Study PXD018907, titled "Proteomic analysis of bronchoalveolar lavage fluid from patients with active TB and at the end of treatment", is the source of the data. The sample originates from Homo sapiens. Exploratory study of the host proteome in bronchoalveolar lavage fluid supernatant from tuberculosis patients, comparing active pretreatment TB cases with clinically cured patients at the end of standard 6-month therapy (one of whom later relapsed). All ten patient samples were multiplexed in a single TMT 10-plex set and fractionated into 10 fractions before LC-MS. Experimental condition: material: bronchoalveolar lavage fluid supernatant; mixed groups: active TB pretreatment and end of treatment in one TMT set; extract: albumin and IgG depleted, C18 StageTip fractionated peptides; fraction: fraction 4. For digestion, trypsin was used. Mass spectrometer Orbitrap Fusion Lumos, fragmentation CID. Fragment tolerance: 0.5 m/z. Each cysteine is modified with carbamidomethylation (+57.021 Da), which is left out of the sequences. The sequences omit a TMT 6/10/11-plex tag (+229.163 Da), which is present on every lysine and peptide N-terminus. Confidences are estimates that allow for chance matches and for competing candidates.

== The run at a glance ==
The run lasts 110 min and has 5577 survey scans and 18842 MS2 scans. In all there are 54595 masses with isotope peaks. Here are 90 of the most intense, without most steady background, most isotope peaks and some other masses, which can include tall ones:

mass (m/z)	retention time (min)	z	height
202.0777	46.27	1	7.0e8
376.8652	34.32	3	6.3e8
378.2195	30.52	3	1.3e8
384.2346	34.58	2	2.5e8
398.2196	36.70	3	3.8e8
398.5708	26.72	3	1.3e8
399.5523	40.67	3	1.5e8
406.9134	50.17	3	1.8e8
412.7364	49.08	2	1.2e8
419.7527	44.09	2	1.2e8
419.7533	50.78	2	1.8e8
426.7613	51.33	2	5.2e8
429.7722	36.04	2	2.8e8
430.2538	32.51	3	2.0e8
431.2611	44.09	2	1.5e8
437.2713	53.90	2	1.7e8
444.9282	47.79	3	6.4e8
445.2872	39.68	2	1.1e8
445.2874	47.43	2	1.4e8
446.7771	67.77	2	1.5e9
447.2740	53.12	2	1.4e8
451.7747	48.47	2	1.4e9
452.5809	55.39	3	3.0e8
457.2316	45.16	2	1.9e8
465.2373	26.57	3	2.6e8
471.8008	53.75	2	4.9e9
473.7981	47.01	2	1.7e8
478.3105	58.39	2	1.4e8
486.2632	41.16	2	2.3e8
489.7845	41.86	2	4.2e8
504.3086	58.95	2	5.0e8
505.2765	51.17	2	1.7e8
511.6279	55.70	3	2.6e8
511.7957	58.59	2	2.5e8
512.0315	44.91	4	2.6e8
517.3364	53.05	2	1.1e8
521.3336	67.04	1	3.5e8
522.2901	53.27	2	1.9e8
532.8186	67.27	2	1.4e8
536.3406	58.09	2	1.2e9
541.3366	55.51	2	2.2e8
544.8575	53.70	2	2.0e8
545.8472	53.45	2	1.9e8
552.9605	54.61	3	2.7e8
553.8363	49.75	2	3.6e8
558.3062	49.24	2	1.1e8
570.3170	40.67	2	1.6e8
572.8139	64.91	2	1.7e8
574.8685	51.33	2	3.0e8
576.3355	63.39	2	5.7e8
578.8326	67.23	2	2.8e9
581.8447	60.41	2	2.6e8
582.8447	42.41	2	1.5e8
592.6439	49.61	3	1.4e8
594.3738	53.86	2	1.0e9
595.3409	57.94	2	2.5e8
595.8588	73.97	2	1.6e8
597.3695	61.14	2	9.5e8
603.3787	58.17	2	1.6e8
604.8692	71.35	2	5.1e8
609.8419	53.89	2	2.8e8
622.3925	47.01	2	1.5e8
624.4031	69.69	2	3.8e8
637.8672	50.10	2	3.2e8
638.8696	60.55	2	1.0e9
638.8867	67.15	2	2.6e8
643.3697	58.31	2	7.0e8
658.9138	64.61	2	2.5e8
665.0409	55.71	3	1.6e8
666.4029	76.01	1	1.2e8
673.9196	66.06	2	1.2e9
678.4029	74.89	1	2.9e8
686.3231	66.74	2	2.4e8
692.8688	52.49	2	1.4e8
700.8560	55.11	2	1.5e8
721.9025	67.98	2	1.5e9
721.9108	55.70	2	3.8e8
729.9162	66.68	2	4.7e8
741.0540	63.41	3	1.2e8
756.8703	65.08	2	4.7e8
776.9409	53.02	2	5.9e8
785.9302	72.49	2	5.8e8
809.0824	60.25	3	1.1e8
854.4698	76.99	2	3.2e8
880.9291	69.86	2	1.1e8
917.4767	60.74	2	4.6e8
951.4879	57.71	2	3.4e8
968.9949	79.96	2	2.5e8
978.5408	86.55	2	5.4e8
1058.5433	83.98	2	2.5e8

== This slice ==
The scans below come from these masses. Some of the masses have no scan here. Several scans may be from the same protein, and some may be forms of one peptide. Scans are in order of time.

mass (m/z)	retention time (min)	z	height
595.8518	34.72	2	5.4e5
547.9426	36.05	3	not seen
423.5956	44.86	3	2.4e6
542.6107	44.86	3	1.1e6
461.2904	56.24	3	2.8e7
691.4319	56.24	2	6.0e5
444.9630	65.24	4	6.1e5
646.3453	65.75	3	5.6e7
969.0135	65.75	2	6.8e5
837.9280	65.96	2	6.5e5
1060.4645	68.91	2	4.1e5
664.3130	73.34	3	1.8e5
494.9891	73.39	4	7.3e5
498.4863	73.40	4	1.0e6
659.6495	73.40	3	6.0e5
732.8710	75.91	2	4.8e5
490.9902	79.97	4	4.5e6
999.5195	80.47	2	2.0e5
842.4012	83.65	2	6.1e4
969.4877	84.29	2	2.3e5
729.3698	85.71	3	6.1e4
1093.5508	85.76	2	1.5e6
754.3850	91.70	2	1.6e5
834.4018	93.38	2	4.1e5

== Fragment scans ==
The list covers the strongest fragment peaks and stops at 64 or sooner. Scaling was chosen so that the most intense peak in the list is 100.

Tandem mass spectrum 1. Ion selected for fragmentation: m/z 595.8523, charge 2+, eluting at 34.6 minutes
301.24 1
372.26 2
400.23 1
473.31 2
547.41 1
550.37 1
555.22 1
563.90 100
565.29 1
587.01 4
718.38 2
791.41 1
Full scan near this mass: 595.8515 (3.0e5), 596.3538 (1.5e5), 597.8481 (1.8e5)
Marked peaks: {"y(2)": 473.31, "b(2)": 400.23, "b(5)": 718.38, "a(2)": 372.26, "p-H2O^2+": 587.01}
Assignment: AVM[+15.9949]GNPK, probability 0.90
Protein: Hemoglobin subunit beta (HBB, P68871) (or a close relative)

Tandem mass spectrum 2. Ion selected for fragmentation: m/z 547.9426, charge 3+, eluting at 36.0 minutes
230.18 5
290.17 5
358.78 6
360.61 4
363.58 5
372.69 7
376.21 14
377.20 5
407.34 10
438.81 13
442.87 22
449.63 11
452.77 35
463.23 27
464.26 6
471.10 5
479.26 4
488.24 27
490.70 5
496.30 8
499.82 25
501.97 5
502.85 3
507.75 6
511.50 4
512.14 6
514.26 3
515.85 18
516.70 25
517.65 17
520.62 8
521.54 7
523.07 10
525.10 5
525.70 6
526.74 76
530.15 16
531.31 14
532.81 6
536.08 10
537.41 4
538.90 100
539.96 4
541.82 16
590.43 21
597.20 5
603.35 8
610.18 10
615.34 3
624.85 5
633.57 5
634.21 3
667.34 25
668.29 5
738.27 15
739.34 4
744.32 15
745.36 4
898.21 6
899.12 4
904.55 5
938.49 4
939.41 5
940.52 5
Marked peaks: {"y(1)": 376.21, "y(2)": 463.23, "y(3)": 610.18, "y(4)": 667.34, "y(5)": 738.27, "y(6)^2+": 449.63, "y(7)^2+": 523.07, "b(2)": 496.30, "b(3)": 597.20, "b(4)": 744.32, "b(5)^2+": 452.77, "b(6)^2+": 488.24, "b(7)^2+": 516.70, "b(8)^2+": 590.43, "y(2) isotope": 464.26, "y(4) isotope": 668.29, "y(5) isotope": 739.34, "b(4) isotope": 745.36}
Assignment: EHTFCAGM[+15.9949]SK, probability 0.99
Protein: Haptoglobin (HP, P00738)

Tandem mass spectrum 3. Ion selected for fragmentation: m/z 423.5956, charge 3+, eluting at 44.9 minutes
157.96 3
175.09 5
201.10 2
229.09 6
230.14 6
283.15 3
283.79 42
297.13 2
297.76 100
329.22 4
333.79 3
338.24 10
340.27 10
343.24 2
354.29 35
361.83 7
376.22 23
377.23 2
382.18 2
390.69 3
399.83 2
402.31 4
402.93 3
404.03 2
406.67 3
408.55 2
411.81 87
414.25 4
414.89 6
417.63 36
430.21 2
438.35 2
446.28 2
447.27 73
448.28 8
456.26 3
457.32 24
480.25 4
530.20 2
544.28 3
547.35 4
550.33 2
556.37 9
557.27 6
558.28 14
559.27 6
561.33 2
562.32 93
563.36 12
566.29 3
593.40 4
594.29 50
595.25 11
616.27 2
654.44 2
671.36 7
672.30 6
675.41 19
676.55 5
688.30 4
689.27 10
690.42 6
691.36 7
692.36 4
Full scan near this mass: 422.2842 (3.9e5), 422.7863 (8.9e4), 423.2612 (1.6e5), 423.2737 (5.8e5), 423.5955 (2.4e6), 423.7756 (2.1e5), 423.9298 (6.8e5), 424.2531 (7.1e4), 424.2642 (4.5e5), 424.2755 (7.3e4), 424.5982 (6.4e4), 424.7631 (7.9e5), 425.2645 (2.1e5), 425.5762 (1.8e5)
Marked peaks: {"y(1)": 376.22, "y(2)": 447.27, "y(3)": 562.32, "y(4)": 675.41, "y(4)^2+": 338.24, "y(5)^2+": 406.67, "b(1)": 343.24, "b(3)": 457.32, "b(4)": 594.29, "b(4)^2+": 297.76, "b(5)^2+": 354.29, "b(6)^2+": 411.81, "y(3)-H2O": 544.28, "p-H2O^3+": 417.63, "y(1) isotope": 377.23, "y(2) isotope": 448.28, "y(3) isotope": 563.36, "b(4) isotope": 595.25, "y(4) isotope": 676.55}
Assignment: LGGHLDAK, probability 0.99
Protein: Haptoglobin (HP, P00738) (or a close relative)

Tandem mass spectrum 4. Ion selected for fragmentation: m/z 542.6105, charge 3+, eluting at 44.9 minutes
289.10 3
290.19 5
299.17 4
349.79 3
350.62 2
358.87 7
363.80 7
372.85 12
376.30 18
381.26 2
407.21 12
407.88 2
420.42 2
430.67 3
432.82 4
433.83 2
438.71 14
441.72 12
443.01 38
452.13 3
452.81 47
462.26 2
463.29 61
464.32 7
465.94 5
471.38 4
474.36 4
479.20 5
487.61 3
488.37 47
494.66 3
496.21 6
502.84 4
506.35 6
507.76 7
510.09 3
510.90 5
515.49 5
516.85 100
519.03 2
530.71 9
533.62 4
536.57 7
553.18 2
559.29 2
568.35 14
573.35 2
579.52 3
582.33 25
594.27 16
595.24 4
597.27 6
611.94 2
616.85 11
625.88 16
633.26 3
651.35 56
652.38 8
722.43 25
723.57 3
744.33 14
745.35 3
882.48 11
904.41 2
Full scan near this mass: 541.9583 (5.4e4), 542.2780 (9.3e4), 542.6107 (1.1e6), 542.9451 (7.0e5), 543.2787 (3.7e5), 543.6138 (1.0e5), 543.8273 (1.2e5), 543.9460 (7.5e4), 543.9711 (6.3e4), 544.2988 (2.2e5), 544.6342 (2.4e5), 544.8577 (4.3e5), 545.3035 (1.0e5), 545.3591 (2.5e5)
Relative to scan 2, the neutral mass is about 16.00 Da lighter. The peaks in common include that scan's b(2), b(3), b(4), b(5)^2+, b(6)^2+, b(7)^2+, y(1) and y(2). Moved by the same mass, divided by the ion's charge: that scan's b(8)^2+ to 582.33, y(3) to 594.27, y(4) to 651.35, y(5) to 722.43, y(6)^2+ to 441.72.
Marked peaks: {"y(1)": 376.30, "y(2)": 463.29, "y(3)": 594.27, "y(4)": 651.35, "y(5)": 722.43, "y(6)": 882.48, "y(6)^2+": 441.72, "b(2)": 496.21, "b(3)": 597.27, "b(4)": 744.33, "b(4)^2+": 372.85, "b(5)": 904.41, "b(5)^2+": 452.81, "b(6)^2+": 488.37, "b(7)^2+": 516.85, "b(8)^2+": 582.33, "b(9)^2+": 625.88, "b(9)-H2O^2+": 616.85, "y(2) isotope": 464.32, "y(3) isotope": 595.24, "y(4) isotope": 652.38, "y(5) isotope": 723.57, "b(4) isotope": 745.35}
Assignment: EHTFCAGMSK, probability 0.99
Protein: Haptoglobin (HP, P00738)

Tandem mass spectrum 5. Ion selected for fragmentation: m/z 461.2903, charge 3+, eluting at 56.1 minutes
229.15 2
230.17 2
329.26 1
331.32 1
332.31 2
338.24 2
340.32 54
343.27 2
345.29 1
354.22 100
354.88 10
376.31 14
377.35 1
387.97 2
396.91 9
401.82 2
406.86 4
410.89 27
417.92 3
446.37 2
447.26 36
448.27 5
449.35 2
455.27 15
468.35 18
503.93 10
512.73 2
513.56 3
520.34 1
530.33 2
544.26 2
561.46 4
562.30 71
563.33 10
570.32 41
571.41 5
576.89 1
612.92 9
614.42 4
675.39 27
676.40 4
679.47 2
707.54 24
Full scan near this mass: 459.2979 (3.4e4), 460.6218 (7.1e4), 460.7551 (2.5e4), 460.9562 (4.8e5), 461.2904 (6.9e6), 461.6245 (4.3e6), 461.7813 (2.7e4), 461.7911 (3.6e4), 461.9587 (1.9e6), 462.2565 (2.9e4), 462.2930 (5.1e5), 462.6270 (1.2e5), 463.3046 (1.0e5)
Against scan 3, the neutral mass is about 113.08 Da heavier. Shared peaks include scan 3's y(1), y(2), y(3), y(4), y(4)^2+ and y(5)^2+. Shifted by that mass, divided by the ion's charge: scan 3's b(3) to 570.32 (b(4) here), b(4) to 707.54 (b(5) here), b(4)^2+ to 354.22 (b(5)^2+ here), b(5)^2+ to 410.89 (b(6)^2+ here), b(6)^2+ to 468.35 (b(7)^2+ here).
Marked peaks: {"y(1)": 376.31, "y(2)": 447.26, "y(3)": 562.30, "y(4)": 675.39, "y(4)^2+": 338.24, "y(5)^2+": 406.86, "b(4)": 570.32, "b(5)": 707.54, "b(5)^2+": 354.22, "b(6)^2+": 410.89, "b(7)^2+": 468.35, "b(8)^2+": 503.93, "y(3)-H2O": 544.26, "y(1) isotope": 377.35, "y(2) isotope": 448.27, "y(3) isotope": 563.33, "b(4) isotope": 571.41, "y(4) isotope": 676.40}
Assignment: ILGGHLDAK, probability 0.99
Protein: Haptoglobin (HP, P00738) (or a close relative)

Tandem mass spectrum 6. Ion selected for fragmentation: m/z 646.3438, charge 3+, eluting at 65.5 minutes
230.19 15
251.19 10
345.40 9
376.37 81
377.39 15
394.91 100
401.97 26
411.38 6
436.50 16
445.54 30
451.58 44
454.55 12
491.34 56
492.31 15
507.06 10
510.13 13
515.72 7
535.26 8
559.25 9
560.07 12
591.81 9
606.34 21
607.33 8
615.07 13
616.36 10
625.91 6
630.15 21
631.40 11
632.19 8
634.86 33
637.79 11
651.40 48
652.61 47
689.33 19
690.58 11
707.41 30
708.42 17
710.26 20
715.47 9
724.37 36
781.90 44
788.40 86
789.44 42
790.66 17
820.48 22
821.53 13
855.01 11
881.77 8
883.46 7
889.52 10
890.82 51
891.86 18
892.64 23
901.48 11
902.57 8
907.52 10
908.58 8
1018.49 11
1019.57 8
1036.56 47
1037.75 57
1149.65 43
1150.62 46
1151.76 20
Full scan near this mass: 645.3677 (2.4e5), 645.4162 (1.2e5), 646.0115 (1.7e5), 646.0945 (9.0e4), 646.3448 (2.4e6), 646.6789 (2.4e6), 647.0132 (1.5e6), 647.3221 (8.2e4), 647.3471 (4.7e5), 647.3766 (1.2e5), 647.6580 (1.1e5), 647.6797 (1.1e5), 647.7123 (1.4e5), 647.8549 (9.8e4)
Marked peaks: {"y(1)": 376.37, "y(2)": 491.34, "y(3)": 651.40, "y(4)": 788.40, "y(4)^2+": 394.91, "y(5)": 901.48, "y(6)^2+": 515.72, "y(7)^2+": 559.25, "b(3)": 535.26, "b(4)": 606.34, "b(5)": 707.41, "b(6)": 820.48, "b(7)": 907.52, "b(7)^2+": 454.55, "b(8)": 1036.56, "b(9)": 1149.65, "y(5)-H2O": 883.46, "b(5)-H2O": 689.33, "b(6)-H2O^2+": 401.97, "b(7)-H2O": 889.52, "b(7)-H2O^2+": 445.54, "b(10)-H2O^2+": 634.86, "y(1) isotope": 377.39, "y(2) isotope": 492.31, "b(4) isotope": 607.33, "b(5) isotope": 708.42, "y(4) isotope": 789.44, "b(6) isotope": 821.53, "y(5) isotope": 902.57}
Assignment: GTFATLSELHCDK, probability 0.99
Protein: Hemoglobin subunit beta (HBB, P68871) (or a close relative)

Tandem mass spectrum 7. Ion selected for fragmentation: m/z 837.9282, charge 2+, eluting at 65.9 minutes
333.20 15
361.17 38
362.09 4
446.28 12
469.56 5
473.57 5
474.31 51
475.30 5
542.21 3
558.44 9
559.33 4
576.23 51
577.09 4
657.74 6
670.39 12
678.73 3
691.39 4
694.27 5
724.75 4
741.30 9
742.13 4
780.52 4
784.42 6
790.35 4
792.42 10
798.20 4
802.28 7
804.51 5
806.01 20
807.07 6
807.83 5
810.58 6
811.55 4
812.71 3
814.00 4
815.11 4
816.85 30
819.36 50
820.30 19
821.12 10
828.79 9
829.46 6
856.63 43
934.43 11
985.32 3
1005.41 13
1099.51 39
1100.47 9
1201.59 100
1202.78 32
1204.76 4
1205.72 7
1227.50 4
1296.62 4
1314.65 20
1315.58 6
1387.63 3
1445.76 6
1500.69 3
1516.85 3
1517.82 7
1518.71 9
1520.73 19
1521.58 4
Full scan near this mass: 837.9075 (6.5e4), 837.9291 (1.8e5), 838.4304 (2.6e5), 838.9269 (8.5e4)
Marked peaks: {"y(4)": 576.23, "y(5)": 691.39, "y(6)": 819.36, "y(7)": 934.43, "y(8)": 1005.41, "y(10)": 1201.59, "y(11)": 1314.65, "y(11)^2+": 657.74, "b(1)": 361.17, "b(2)": 474.31, "b(4)": 670.39, "b(5)": 741.30, "b(6)": 856.63, "b(8)": 1099.51, "b(9)": 1227.50, "b(10)": 1387.63, "b(11)": 1500.69, "y(6)-NH3": 802.28, "y(11)-H2O": 1296.62, "a(1)": 333.20, "a(2)": 446.28, "p-H2O^2+": 828.79, "b(1) isotope": 362.09, "b(2) isotope": 475.30, "y(4) isotope": 577.09, "b(5) isotope": 742.13, "y(6) isotope": 820.30, "b(8) isotope": 1100.47, "y(10) isotope": 1202.78, "y(11) isotope": 1315.58}
Assignment: MLPVADQDQCIR, probability 0.99
Protein: Haptoglobin (HP, P00738)

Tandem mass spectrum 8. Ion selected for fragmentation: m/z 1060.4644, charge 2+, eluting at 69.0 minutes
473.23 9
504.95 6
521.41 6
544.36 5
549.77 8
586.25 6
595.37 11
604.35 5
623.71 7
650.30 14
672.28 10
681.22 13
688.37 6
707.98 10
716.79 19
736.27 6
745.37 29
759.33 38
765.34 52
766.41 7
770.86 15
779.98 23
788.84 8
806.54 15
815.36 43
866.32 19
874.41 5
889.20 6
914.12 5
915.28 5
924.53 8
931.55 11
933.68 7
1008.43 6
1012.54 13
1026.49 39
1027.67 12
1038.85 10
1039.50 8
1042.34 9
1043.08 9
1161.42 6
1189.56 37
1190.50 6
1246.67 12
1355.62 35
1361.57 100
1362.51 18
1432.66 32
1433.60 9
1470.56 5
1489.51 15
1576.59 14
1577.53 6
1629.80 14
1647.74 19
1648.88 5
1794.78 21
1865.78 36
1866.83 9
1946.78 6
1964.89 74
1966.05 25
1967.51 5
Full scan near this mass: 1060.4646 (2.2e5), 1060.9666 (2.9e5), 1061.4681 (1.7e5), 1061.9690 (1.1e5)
Marked peaks: {"y(4)": 473.23, "y(5)": 544.36, "y(7)": 688.37, "y(8)": 759.33, "y(9)": 874.41, "y(10)": 931.55, "y(13)": 1355.62, "y(14)": 1470.56, "y(14)^2+": 736.27, "b(2)": 521.41, "b(3)": 650.30, "b(4)": 765.34, "b(5)": 866.32, "b(6)": 1026.49, "b(7)": 1189.56, "b(8)": 1246.67, "b(9)": 1361.57, "b(10)": 1432.66, "b(11)": 1489.51, "b(12)": 1576.59, "b(13)": 1647.74, "b(14)": 1794.78, "b(15)": 1865.78, "b(16)": 1964.89, "b(6)-H2O": 1008.43, "b(13)-H2O": 1629.80, "b(16)-H2O": 1946.78, "a(7)": 1161.42, "b(4) isotope": 766.41, "b(6) isotope": 1027.67, "b(7) isotope": 1190.50, "b(9) isotope": 1362.51, "b(10) isotope": 1433.60, "b(12) isotope": 1577.53, "b(13) isotope": 1648.88, "b(15) isotope": 1866.83, "b(16) isotope": 1966.05}
Assignment: YQEDTCYGDAGSAFAVH, probability 0.99
Protein: Haptoglobin (HP, P00738) (or a close relative)

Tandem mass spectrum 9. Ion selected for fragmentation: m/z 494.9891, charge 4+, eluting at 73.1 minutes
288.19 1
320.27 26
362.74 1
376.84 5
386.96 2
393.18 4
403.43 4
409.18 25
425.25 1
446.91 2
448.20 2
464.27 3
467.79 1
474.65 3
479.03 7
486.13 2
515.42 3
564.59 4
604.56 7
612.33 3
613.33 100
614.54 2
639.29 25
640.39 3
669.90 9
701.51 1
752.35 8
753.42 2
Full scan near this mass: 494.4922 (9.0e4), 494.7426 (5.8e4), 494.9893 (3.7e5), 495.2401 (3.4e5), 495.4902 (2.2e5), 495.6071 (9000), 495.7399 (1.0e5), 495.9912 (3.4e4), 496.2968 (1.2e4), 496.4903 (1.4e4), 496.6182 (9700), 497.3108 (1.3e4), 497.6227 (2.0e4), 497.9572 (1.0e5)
Marked peaks: {"y(2)": 288.19, "y(3)": 448.20, "y(8)^2+": 515.42, "y(10)^2+": 613.33, "y(11)^2+": 669.90, "b(1)": 393.18, "b(3)": 639.29, "b(3)^2+": 320.27, "b(4)": 752.35, "a(2)": 464.27, "b(3) isotope": 640.39, "b(4) isotope": 753.42}
Assignment: YVM[+15.9949]LPVADQDQCIR with an aluminium ion in place of three protons (+23.958 Da) (unlocalised), probability 0.90
Protein: Haptoglobin (HP, P00738)

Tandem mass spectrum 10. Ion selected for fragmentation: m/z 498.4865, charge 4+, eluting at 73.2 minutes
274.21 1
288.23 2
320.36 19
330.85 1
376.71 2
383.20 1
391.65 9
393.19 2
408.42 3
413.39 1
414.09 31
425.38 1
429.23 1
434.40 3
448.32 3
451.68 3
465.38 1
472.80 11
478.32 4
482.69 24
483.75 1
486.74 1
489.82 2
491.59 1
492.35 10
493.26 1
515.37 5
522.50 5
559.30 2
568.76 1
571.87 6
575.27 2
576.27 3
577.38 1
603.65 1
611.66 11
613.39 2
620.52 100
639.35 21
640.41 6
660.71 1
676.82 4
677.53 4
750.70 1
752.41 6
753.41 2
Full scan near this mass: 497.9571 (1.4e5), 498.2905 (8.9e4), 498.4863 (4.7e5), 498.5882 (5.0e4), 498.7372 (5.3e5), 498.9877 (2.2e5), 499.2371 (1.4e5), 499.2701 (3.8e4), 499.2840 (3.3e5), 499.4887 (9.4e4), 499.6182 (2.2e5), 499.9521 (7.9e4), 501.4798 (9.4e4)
Compared with scan 9, this peptide measures about 13.99 Da heavier. The peaks in common include scan 9's b(3), b(3)^2+, b(4) and y(3). Moved by the same mass, divided by the ion's charge: that scan's y(8)^2+ to 522.50, y(10)^2+ to 620.52, y(11)^2+ to 676.82.
Marked peaks: {"y(3)": 448.32, "y(4)": 576.27, "y(8)^2+": 522.50, "y(9)^2+": 571.87, "y(10)^2+": 620.52, "y(11)^2+": 676.82, "b(2)": 492.35, "b(3)": 639.35, "b(3)^2+": 320.36, "b(4)": 752.41, "y(4)-NH3": 559.30, "y(10)-NH3^2+ or y(10)-H2O^2+": 611.66, "b(2) isotope": 493.26, "y(4) isotope": 577.38, "b(3) isotope": 640.41, "b(4) isotope": 753.41}
Assignment: YVM[+15.9949]LPVADQDQCIR with a calcium ion in place of two protons (+37.947 Da); the site is not settled, probability 0.90
Protein: Haptoglobin (HP, P00738)

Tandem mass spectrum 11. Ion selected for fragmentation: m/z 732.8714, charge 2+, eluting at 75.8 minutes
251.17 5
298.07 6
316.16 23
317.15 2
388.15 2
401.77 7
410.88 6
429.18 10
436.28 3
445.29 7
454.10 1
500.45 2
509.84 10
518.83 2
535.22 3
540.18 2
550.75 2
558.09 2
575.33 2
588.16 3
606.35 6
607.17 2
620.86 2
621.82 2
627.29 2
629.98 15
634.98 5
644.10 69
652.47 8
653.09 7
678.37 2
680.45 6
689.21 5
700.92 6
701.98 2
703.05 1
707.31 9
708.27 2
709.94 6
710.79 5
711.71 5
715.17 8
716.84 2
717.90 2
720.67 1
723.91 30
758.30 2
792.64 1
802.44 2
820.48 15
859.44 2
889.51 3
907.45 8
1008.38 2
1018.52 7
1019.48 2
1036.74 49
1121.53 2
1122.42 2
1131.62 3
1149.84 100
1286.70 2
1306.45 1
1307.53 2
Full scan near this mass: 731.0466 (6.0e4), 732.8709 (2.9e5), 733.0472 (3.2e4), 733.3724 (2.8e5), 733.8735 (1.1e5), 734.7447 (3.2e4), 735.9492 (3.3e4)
Compared with scan 6, the neutral mass is about 472.28 Da lighter. Shared peaks include that scan's b(3), b(4), b(5), b(6), b(7), b(8) and b(9). Moved by the same mass: scan 6's y(4) to 316.16 (y(2) here), y(5) to 429.18 (y(3) here).
Marked peaks: {"y(2)": 316.16, "y(3)": 429.18, "y(4)": 558.09, "y(6)": 758.30, "y(7)": 859.44, "b(2)": 388.15, "b(3)": 535.22, "b(4)": 606.35, "b(5)": 707.31, "b(6)": 820.48, "b(7)": 907.45, "b(8)": 1036.74, "b(9)": 1149.84, "b(10)": 1286.70, "b(10)^2+": 644.10, "y(2)-H2O": 298.07, "b(6)-H2O": 802.44, "b(7)-H2O": 889.51, "b(8)-H2O": 1018.52, "b(9)-H2O": 1131.62, "p-H2O^2+": 723.91, "b(4) isotope": 607.17, "b(5) isotope": 708.27, "b(8)-H2O isotope": 1019.48}
Assignment: GTFATLSELHC, probability 0.99
Protein: Hemoglobin subunit beta (HBB, P68871) (or a close relative)

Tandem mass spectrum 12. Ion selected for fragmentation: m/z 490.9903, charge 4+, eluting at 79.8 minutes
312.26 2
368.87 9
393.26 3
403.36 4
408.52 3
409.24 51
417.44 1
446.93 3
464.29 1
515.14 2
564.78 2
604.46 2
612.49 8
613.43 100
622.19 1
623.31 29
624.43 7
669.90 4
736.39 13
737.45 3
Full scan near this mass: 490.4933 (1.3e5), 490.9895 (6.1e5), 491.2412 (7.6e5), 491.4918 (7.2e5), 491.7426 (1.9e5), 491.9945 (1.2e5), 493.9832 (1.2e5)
Marked peaks: {"y(10)^2+": 613.43, "y(11)^2+": 669.90, "b(1)": 393.26, "b(3)": 623.31, "b(4)": 736.39, "b(4)^2+": 368.87, "y(10)-H2O^2+": 604.46, "b(3) isotope": 624.43, "b(4) isotope": 737.45}
Assignment: YVMLPVADQDQCIR and an aluminium ion in place of three protons (+23.958 Da), position not fixed by the fragments, probability 0.40; alternatively none of these, probability 0.60
Protein: Haptoglobin (HP, P00738), if the peptide is right

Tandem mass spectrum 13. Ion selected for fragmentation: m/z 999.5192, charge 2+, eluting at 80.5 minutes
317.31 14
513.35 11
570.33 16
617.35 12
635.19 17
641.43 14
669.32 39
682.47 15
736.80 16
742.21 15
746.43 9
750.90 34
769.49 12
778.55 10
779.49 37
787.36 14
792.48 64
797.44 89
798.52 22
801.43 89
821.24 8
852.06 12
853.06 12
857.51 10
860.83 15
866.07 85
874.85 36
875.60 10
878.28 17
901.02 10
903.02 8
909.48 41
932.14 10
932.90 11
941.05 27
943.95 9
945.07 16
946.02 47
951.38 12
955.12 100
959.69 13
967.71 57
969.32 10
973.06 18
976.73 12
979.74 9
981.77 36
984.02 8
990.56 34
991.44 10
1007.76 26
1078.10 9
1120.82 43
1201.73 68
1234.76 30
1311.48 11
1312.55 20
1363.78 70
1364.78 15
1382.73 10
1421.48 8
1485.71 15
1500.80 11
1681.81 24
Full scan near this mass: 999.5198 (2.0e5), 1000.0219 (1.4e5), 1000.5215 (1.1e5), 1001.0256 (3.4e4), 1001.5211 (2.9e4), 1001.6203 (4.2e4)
Marked peaks: {"y(5)": 635.19, "y(7)": 878.28, "y(10)": 1201.73, "y(13)": 1485.71, "y(15)": 1681.81, "b(1)": 317.31, "b(3)": 513.35, "b(4)": 570.33, "b(5)": 669.32, "b(6)": 797.44, "b(8)": 1007.76, "b(9)": 1120.82, "b(10)": 1234.76, "b(11)": 1363.78, "b(12)": 1500.80, "b(12)^2+": 750.90, "b(13)^2+": 801.43, "b(15)^2+": 955.12, "y(5)-H2O": 617.35, "y(11)-NH3": 1312.55, "b(6)-H2O": 779.49, "a(5)": 641.43, "a(6)": 769.49, "p-H2O^2+": 990.56, "b(6) isotope": 798.52, "b(11) isotope": 1364.78}
Assignment: SPVGVQPILNEHTFCA, probability 0.99
Protein: Haptoglobin (HP, P00738)

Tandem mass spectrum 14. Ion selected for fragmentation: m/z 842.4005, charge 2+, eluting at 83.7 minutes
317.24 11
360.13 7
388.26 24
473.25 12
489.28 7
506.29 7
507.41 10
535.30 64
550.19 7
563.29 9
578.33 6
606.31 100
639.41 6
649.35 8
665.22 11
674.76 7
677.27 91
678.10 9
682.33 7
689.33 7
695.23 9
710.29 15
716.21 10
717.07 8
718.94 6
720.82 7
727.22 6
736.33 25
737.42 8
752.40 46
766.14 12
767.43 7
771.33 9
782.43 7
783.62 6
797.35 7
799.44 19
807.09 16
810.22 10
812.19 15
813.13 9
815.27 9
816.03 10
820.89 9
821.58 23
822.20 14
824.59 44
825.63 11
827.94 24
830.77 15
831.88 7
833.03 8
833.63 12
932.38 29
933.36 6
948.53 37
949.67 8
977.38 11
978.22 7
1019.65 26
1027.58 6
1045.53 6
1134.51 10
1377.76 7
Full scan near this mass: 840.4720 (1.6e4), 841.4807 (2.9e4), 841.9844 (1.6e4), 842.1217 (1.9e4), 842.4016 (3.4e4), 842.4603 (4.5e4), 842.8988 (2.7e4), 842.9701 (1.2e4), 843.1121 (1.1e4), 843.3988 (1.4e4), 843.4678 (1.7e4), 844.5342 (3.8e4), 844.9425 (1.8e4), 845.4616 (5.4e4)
Marked peaks: {"y(4)": 550.19, "y(5)": 665.22, "y(6)": 736.33, "y(8)": 932.38, "y(9)": 1045.53, "b(3)": 639.41, "b(4)": 752.40, "b(6)": 948.53, "b(7)": 1019.65, "b(8)": 1134.51, "b(10)": 1377.76, "y(9)-H2O": 1027.58, "a(5)": 821.58, "p-H2O^2+": 833.63, "y(6) isotope": 737.42, "y(8) isotope": 933.36, "b(6) isotope": 949.67}
Assignment: YVM[+15.9949]LPVADQDQC, probability 0.99
Protein: Haptoglobin (HP, P00738)

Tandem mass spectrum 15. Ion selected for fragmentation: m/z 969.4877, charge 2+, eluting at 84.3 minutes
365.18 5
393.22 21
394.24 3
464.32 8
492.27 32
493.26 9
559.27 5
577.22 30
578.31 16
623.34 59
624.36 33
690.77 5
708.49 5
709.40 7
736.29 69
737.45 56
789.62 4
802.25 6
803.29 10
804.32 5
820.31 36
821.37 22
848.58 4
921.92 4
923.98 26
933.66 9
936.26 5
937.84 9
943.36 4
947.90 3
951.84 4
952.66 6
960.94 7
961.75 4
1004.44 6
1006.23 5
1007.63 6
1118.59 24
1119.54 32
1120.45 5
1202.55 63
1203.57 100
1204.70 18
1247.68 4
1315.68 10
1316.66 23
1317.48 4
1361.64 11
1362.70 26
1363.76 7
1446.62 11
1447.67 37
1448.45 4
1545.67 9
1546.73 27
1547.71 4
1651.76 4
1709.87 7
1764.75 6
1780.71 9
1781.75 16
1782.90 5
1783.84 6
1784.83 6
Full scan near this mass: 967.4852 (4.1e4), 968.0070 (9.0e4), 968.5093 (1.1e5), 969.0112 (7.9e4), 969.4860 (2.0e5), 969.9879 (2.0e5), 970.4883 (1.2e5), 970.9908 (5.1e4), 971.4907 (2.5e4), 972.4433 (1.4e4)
Marked peaks: {"y(6)": 820.31, "y(10)": 1202.55, "y(11)": 1315.68, "y(12)": 1446.62, "y(13)": 1545.67, "b(1)": 393.22, "b(2)": 492.27, "b(3)": 623.34, "b(4)": 736.29, "b(8)": 1118.59, "b(9)": 1247.68, "b(10)": 1362.70, "y(4)-NH3": 559.27, "y(6)-H2O": 802.25, "y(6)-NH3": 803.29, "a(1)": 365.18, "a(2)": 464.32, "a(4)": 708.49, "b(1) isotope": 394.24, "b(2) isotope": 493.26, "y(6)-NH3 isotope": 804.32, "y(6) isotope": 821.37, "b(10) isotope": 1363.76}
Assignment: YVMLPVADQ[+0.9840]DQCIR, probability 0.60; alternatively YVMLPVADQDQ[+0.9840]CIR, probability 0.40
Protein: Haptoglobin (HP, P00738)

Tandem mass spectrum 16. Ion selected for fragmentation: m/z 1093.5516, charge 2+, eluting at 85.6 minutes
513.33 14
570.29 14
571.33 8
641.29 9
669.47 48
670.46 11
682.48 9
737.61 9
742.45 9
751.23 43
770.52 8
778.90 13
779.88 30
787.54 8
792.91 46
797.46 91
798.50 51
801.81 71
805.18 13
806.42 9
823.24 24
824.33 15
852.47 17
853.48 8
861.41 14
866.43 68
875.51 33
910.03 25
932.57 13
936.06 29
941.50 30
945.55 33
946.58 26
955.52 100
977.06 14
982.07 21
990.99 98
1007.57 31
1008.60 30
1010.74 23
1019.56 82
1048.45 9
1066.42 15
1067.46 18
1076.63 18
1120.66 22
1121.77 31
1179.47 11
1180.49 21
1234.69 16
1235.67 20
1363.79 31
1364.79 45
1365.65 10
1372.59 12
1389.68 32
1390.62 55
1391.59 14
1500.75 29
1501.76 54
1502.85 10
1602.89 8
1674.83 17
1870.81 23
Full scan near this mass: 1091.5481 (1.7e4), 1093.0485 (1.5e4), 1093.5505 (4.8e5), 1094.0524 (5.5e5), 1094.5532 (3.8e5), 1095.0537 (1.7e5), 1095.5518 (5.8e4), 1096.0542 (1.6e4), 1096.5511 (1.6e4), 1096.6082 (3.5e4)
Against scan 13, the neutral mass is about 188.06 Da heavier. The peaks in common include scan 13's b(4), b(5), b(6), b(8), b(9), b(10), b(11) and b(12). Moved by the same mass: that scan's y(5) to 823.24 (y(7) here), y(7) to 1066.42 (y(9) here), y(10) to 1389.68 (y(12) here).
Marked peaks: {"y(7)": 823.24, "y(9)": 1066.42, "y(10)": 1179.47, "y(12)": 1389.68, "b(3)": 513.33, "b(4)": 570.29, "b(5)": 669.47, "b(6)": 797.46, "b(8)": 1007.57, "b(9)": 1120.66, "b(10)": 1234.69, "b(11)": 1363.79, "b(12)": 1500.75, "b(16)^2+": 990.99, "y(9)-H2O": 1048.45, "y(12)-NH3": 1372.59, "b(5) isotope": 670.46, "b(6) isotope": 798.50, "y(7) isotope": 824.33}
Assignment: SPVGVQPILNEHTFCAGM, probability 0.99
Protein: Haptoglobin (HP, P00738)

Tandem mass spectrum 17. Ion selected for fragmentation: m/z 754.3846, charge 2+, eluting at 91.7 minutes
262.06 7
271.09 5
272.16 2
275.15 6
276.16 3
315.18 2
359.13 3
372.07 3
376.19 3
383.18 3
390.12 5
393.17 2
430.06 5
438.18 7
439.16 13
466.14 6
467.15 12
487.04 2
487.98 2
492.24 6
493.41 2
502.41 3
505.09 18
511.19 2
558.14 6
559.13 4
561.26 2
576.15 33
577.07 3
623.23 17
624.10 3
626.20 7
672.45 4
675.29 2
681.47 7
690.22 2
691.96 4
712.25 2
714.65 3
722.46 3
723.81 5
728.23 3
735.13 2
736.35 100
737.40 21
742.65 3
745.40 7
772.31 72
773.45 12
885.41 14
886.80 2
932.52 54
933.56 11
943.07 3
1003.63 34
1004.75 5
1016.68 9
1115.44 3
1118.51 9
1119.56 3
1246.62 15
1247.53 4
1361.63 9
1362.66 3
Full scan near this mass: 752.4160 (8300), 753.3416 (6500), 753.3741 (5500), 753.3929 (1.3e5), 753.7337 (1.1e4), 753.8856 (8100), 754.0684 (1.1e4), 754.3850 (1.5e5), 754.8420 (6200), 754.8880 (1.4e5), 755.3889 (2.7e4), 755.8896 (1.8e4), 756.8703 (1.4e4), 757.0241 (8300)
Marked peaks: {"y(2)": 262.06, "y(3)": 390.12, "y(4)": 505.09, "y(5)": 576.15, "y(6)": 675.29, "y(7)": 772.31, "y(8)": 885.41, "y(10)": 1115.44, "b(1)": 393.17, "b(2)": 492.24, "b(3)": 623.23, "b(4)": 736.35, "b(6)": 932.52, "b(7)": 1003.63, "b(8)": 1118.51, "b(9)": 1246.62, "b(10)": 1361.63, "y(3)-H2O": 372.07, "y(5)-H2O": 558.14, "p-H2O^2+": 745.40, "b(2) isotope": 493.41, "y(5) isotope": 577.07, "b(3) isotope": 624.10, "b(4) isotope": 737.40, "y(7) isotope": 773.45, "b(6) isotope": 933.56, "b(7) isotope": 1004.75, "b(8) isotope": 1119.56, "b(9) isotope": 1247.53, "b(10) isotope": 1362.66}
Assignment: YVMLPVADQDQ, probability 0.99
Protein: Haptoglobin (HP, P00738)

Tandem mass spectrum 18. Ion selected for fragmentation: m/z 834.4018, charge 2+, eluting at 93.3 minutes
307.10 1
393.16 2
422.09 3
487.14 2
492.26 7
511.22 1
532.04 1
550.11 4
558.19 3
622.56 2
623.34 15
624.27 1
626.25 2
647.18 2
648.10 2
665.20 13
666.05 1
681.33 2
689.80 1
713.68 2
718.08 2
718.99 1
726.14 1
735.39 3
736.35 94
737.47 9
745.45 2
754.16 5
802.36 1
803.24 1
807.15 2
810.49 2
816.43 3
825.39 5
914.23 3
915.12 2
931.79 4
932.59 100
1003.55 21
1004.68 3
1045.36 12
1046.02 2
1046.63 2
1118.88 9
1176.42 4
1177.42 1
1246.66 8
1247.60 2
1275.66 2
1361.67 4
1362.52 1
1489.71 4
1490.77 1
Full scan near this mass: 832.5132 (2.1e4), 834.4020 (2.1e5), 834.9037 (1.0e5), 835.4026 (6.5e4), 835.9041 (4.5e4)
Against scan 14, the neutral mass is about 16.00 Da lighter. The peaks in common include that scan's y(4), y(5) and y(9). Shifted by that mass: that scan's b(3) to 623.34, b(6) to 932.59, b(7) to 1003.55, b(10) to 1361.67.
Marked peaks: {"y(2)": 307.10, "y(3)": 422.09, "y(4)": 550.11, "y(5)": 665.20, "y(9)": 1045.36, "y(10)": 1176.42, "y(11)": 1275.66, "b(1)": 393.16, "b(2)": 492.26, "b(3)": 623.34, "b(6)": 932.59, "b(7)": 1003.55, "b(9)": 1246.66, "b(10)": 1361.67, "b(11)": 1489.71, "y(6)-H2O": 718.08, "y(8)-H2O": 914.23, "b(5)-NH3": 816.43, "b(4) or y(6)": 736.35, "p-H2O^2+": 825.39, "b(3) isotope": 624.27, "y(5) isotope": 666.05, "b(7) isotope": 1004.68, "y(10) isotope": 1177.42, "b(9) isotope": 1247.60, "b(10) isotope": 1362.52, "b(11) isotope": 1490.77}
Assignment: YVMLPVADQDQC, probability 0.99
Protein: Haptoglobin (HP, P00738)

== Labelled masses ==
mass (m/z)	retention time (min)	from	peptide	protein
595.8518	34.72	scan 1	AVM[+15.9949]GNPK	HBB (or a close relative)
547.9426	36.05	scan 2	EHTFCAGM[+15.9949]SK	HP
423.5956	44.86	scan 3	LGGHLDAK	HP (or a close relative)
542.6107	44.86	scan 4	EHTFCAGMSK	HP
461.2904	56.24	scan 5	ILGGHLDAK	HP (or a close relative)
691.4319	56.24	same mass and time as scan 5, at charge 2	ILGGHLDAK	HP (or a close relative)
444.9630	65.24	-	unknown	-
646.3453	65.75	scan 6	GTFATLSELHCDK	HBB (or a close relative)
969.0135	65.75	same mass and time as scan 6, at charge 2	GTFATLSELHCDK	HBB (or a close relative)
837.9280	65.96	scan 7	MLPVADQDQCIR	HP
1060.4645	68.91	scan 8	YQEDTCYGDAGSAFAVH	HP (or a close relative)
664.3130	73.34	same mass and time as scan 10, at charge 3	YVM[+15.9949]LPVADQDQCIR, carrying a calcium ion in place of two protons (+37.947 Da) at an undetermined site	HP
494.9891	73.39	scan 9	YVM[+15.9949]LPVADQDQCIR with an aluminium ion in place of three protons (+23.958 Da); the site is not settled	HP
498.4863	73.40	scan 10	YVM[+15.9949]LPVADQDQCIR and a calcium ion in place of two protons (+37.947 Da), position not fixed by the fragments	HP
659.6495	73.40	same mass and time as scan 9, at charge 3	YVM[+15.9949]LPVADQDQCIR, carrying an aluminium ion in place of three protons (+23.958 Da) at an undetermined site	HP
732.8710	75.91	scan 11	GTFATLSELHC	HBB (or a close relative)
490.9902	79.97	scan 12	YVMLPVADQDQCIR and an aluminium ion in place of three protons (+23.958 Da), position not fixed by the fragments (only a guess)	HP, if the peptide is right
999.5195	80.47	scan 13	SPVGVQPILNEHTFCA	HP
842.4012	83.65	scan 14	YVM[+15.9949]LPVADQDQC	HP
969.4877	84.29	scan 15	YVMLPVADQ[+0.9840]DQCIR (site uncertain)	HP
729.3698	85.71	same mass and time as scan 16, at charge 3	SPVGVQPILNEHTFCAGM	HP
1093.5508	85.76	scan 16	SPVGVQPILNEHTFCAGM	HP
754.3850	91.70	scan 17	YVMLPVADQDQ	HP
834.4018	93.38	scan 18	YVMLPVADQDQC	HP

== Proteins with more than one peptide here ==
- Scans 1, 6 and 11: 3 peptides of Hemoglobin subunit beta (HBB, P68871). These scans cover residues 54-60 and 84-96 of its 147 residues. 1 of the peptides could also come from a close relative.
- Scans 2, 3, 4, 5, 7, 8, 9, 10, 13, 14, 15, 16, 17 and 18: 10 peptides of Haptoglobin (HP, P00738). These scans cover residues 162-170, 298-311 and 326-362 of its 406 residues. 3 of the peptides could also come from a close relative. Scan 12 may belong here too.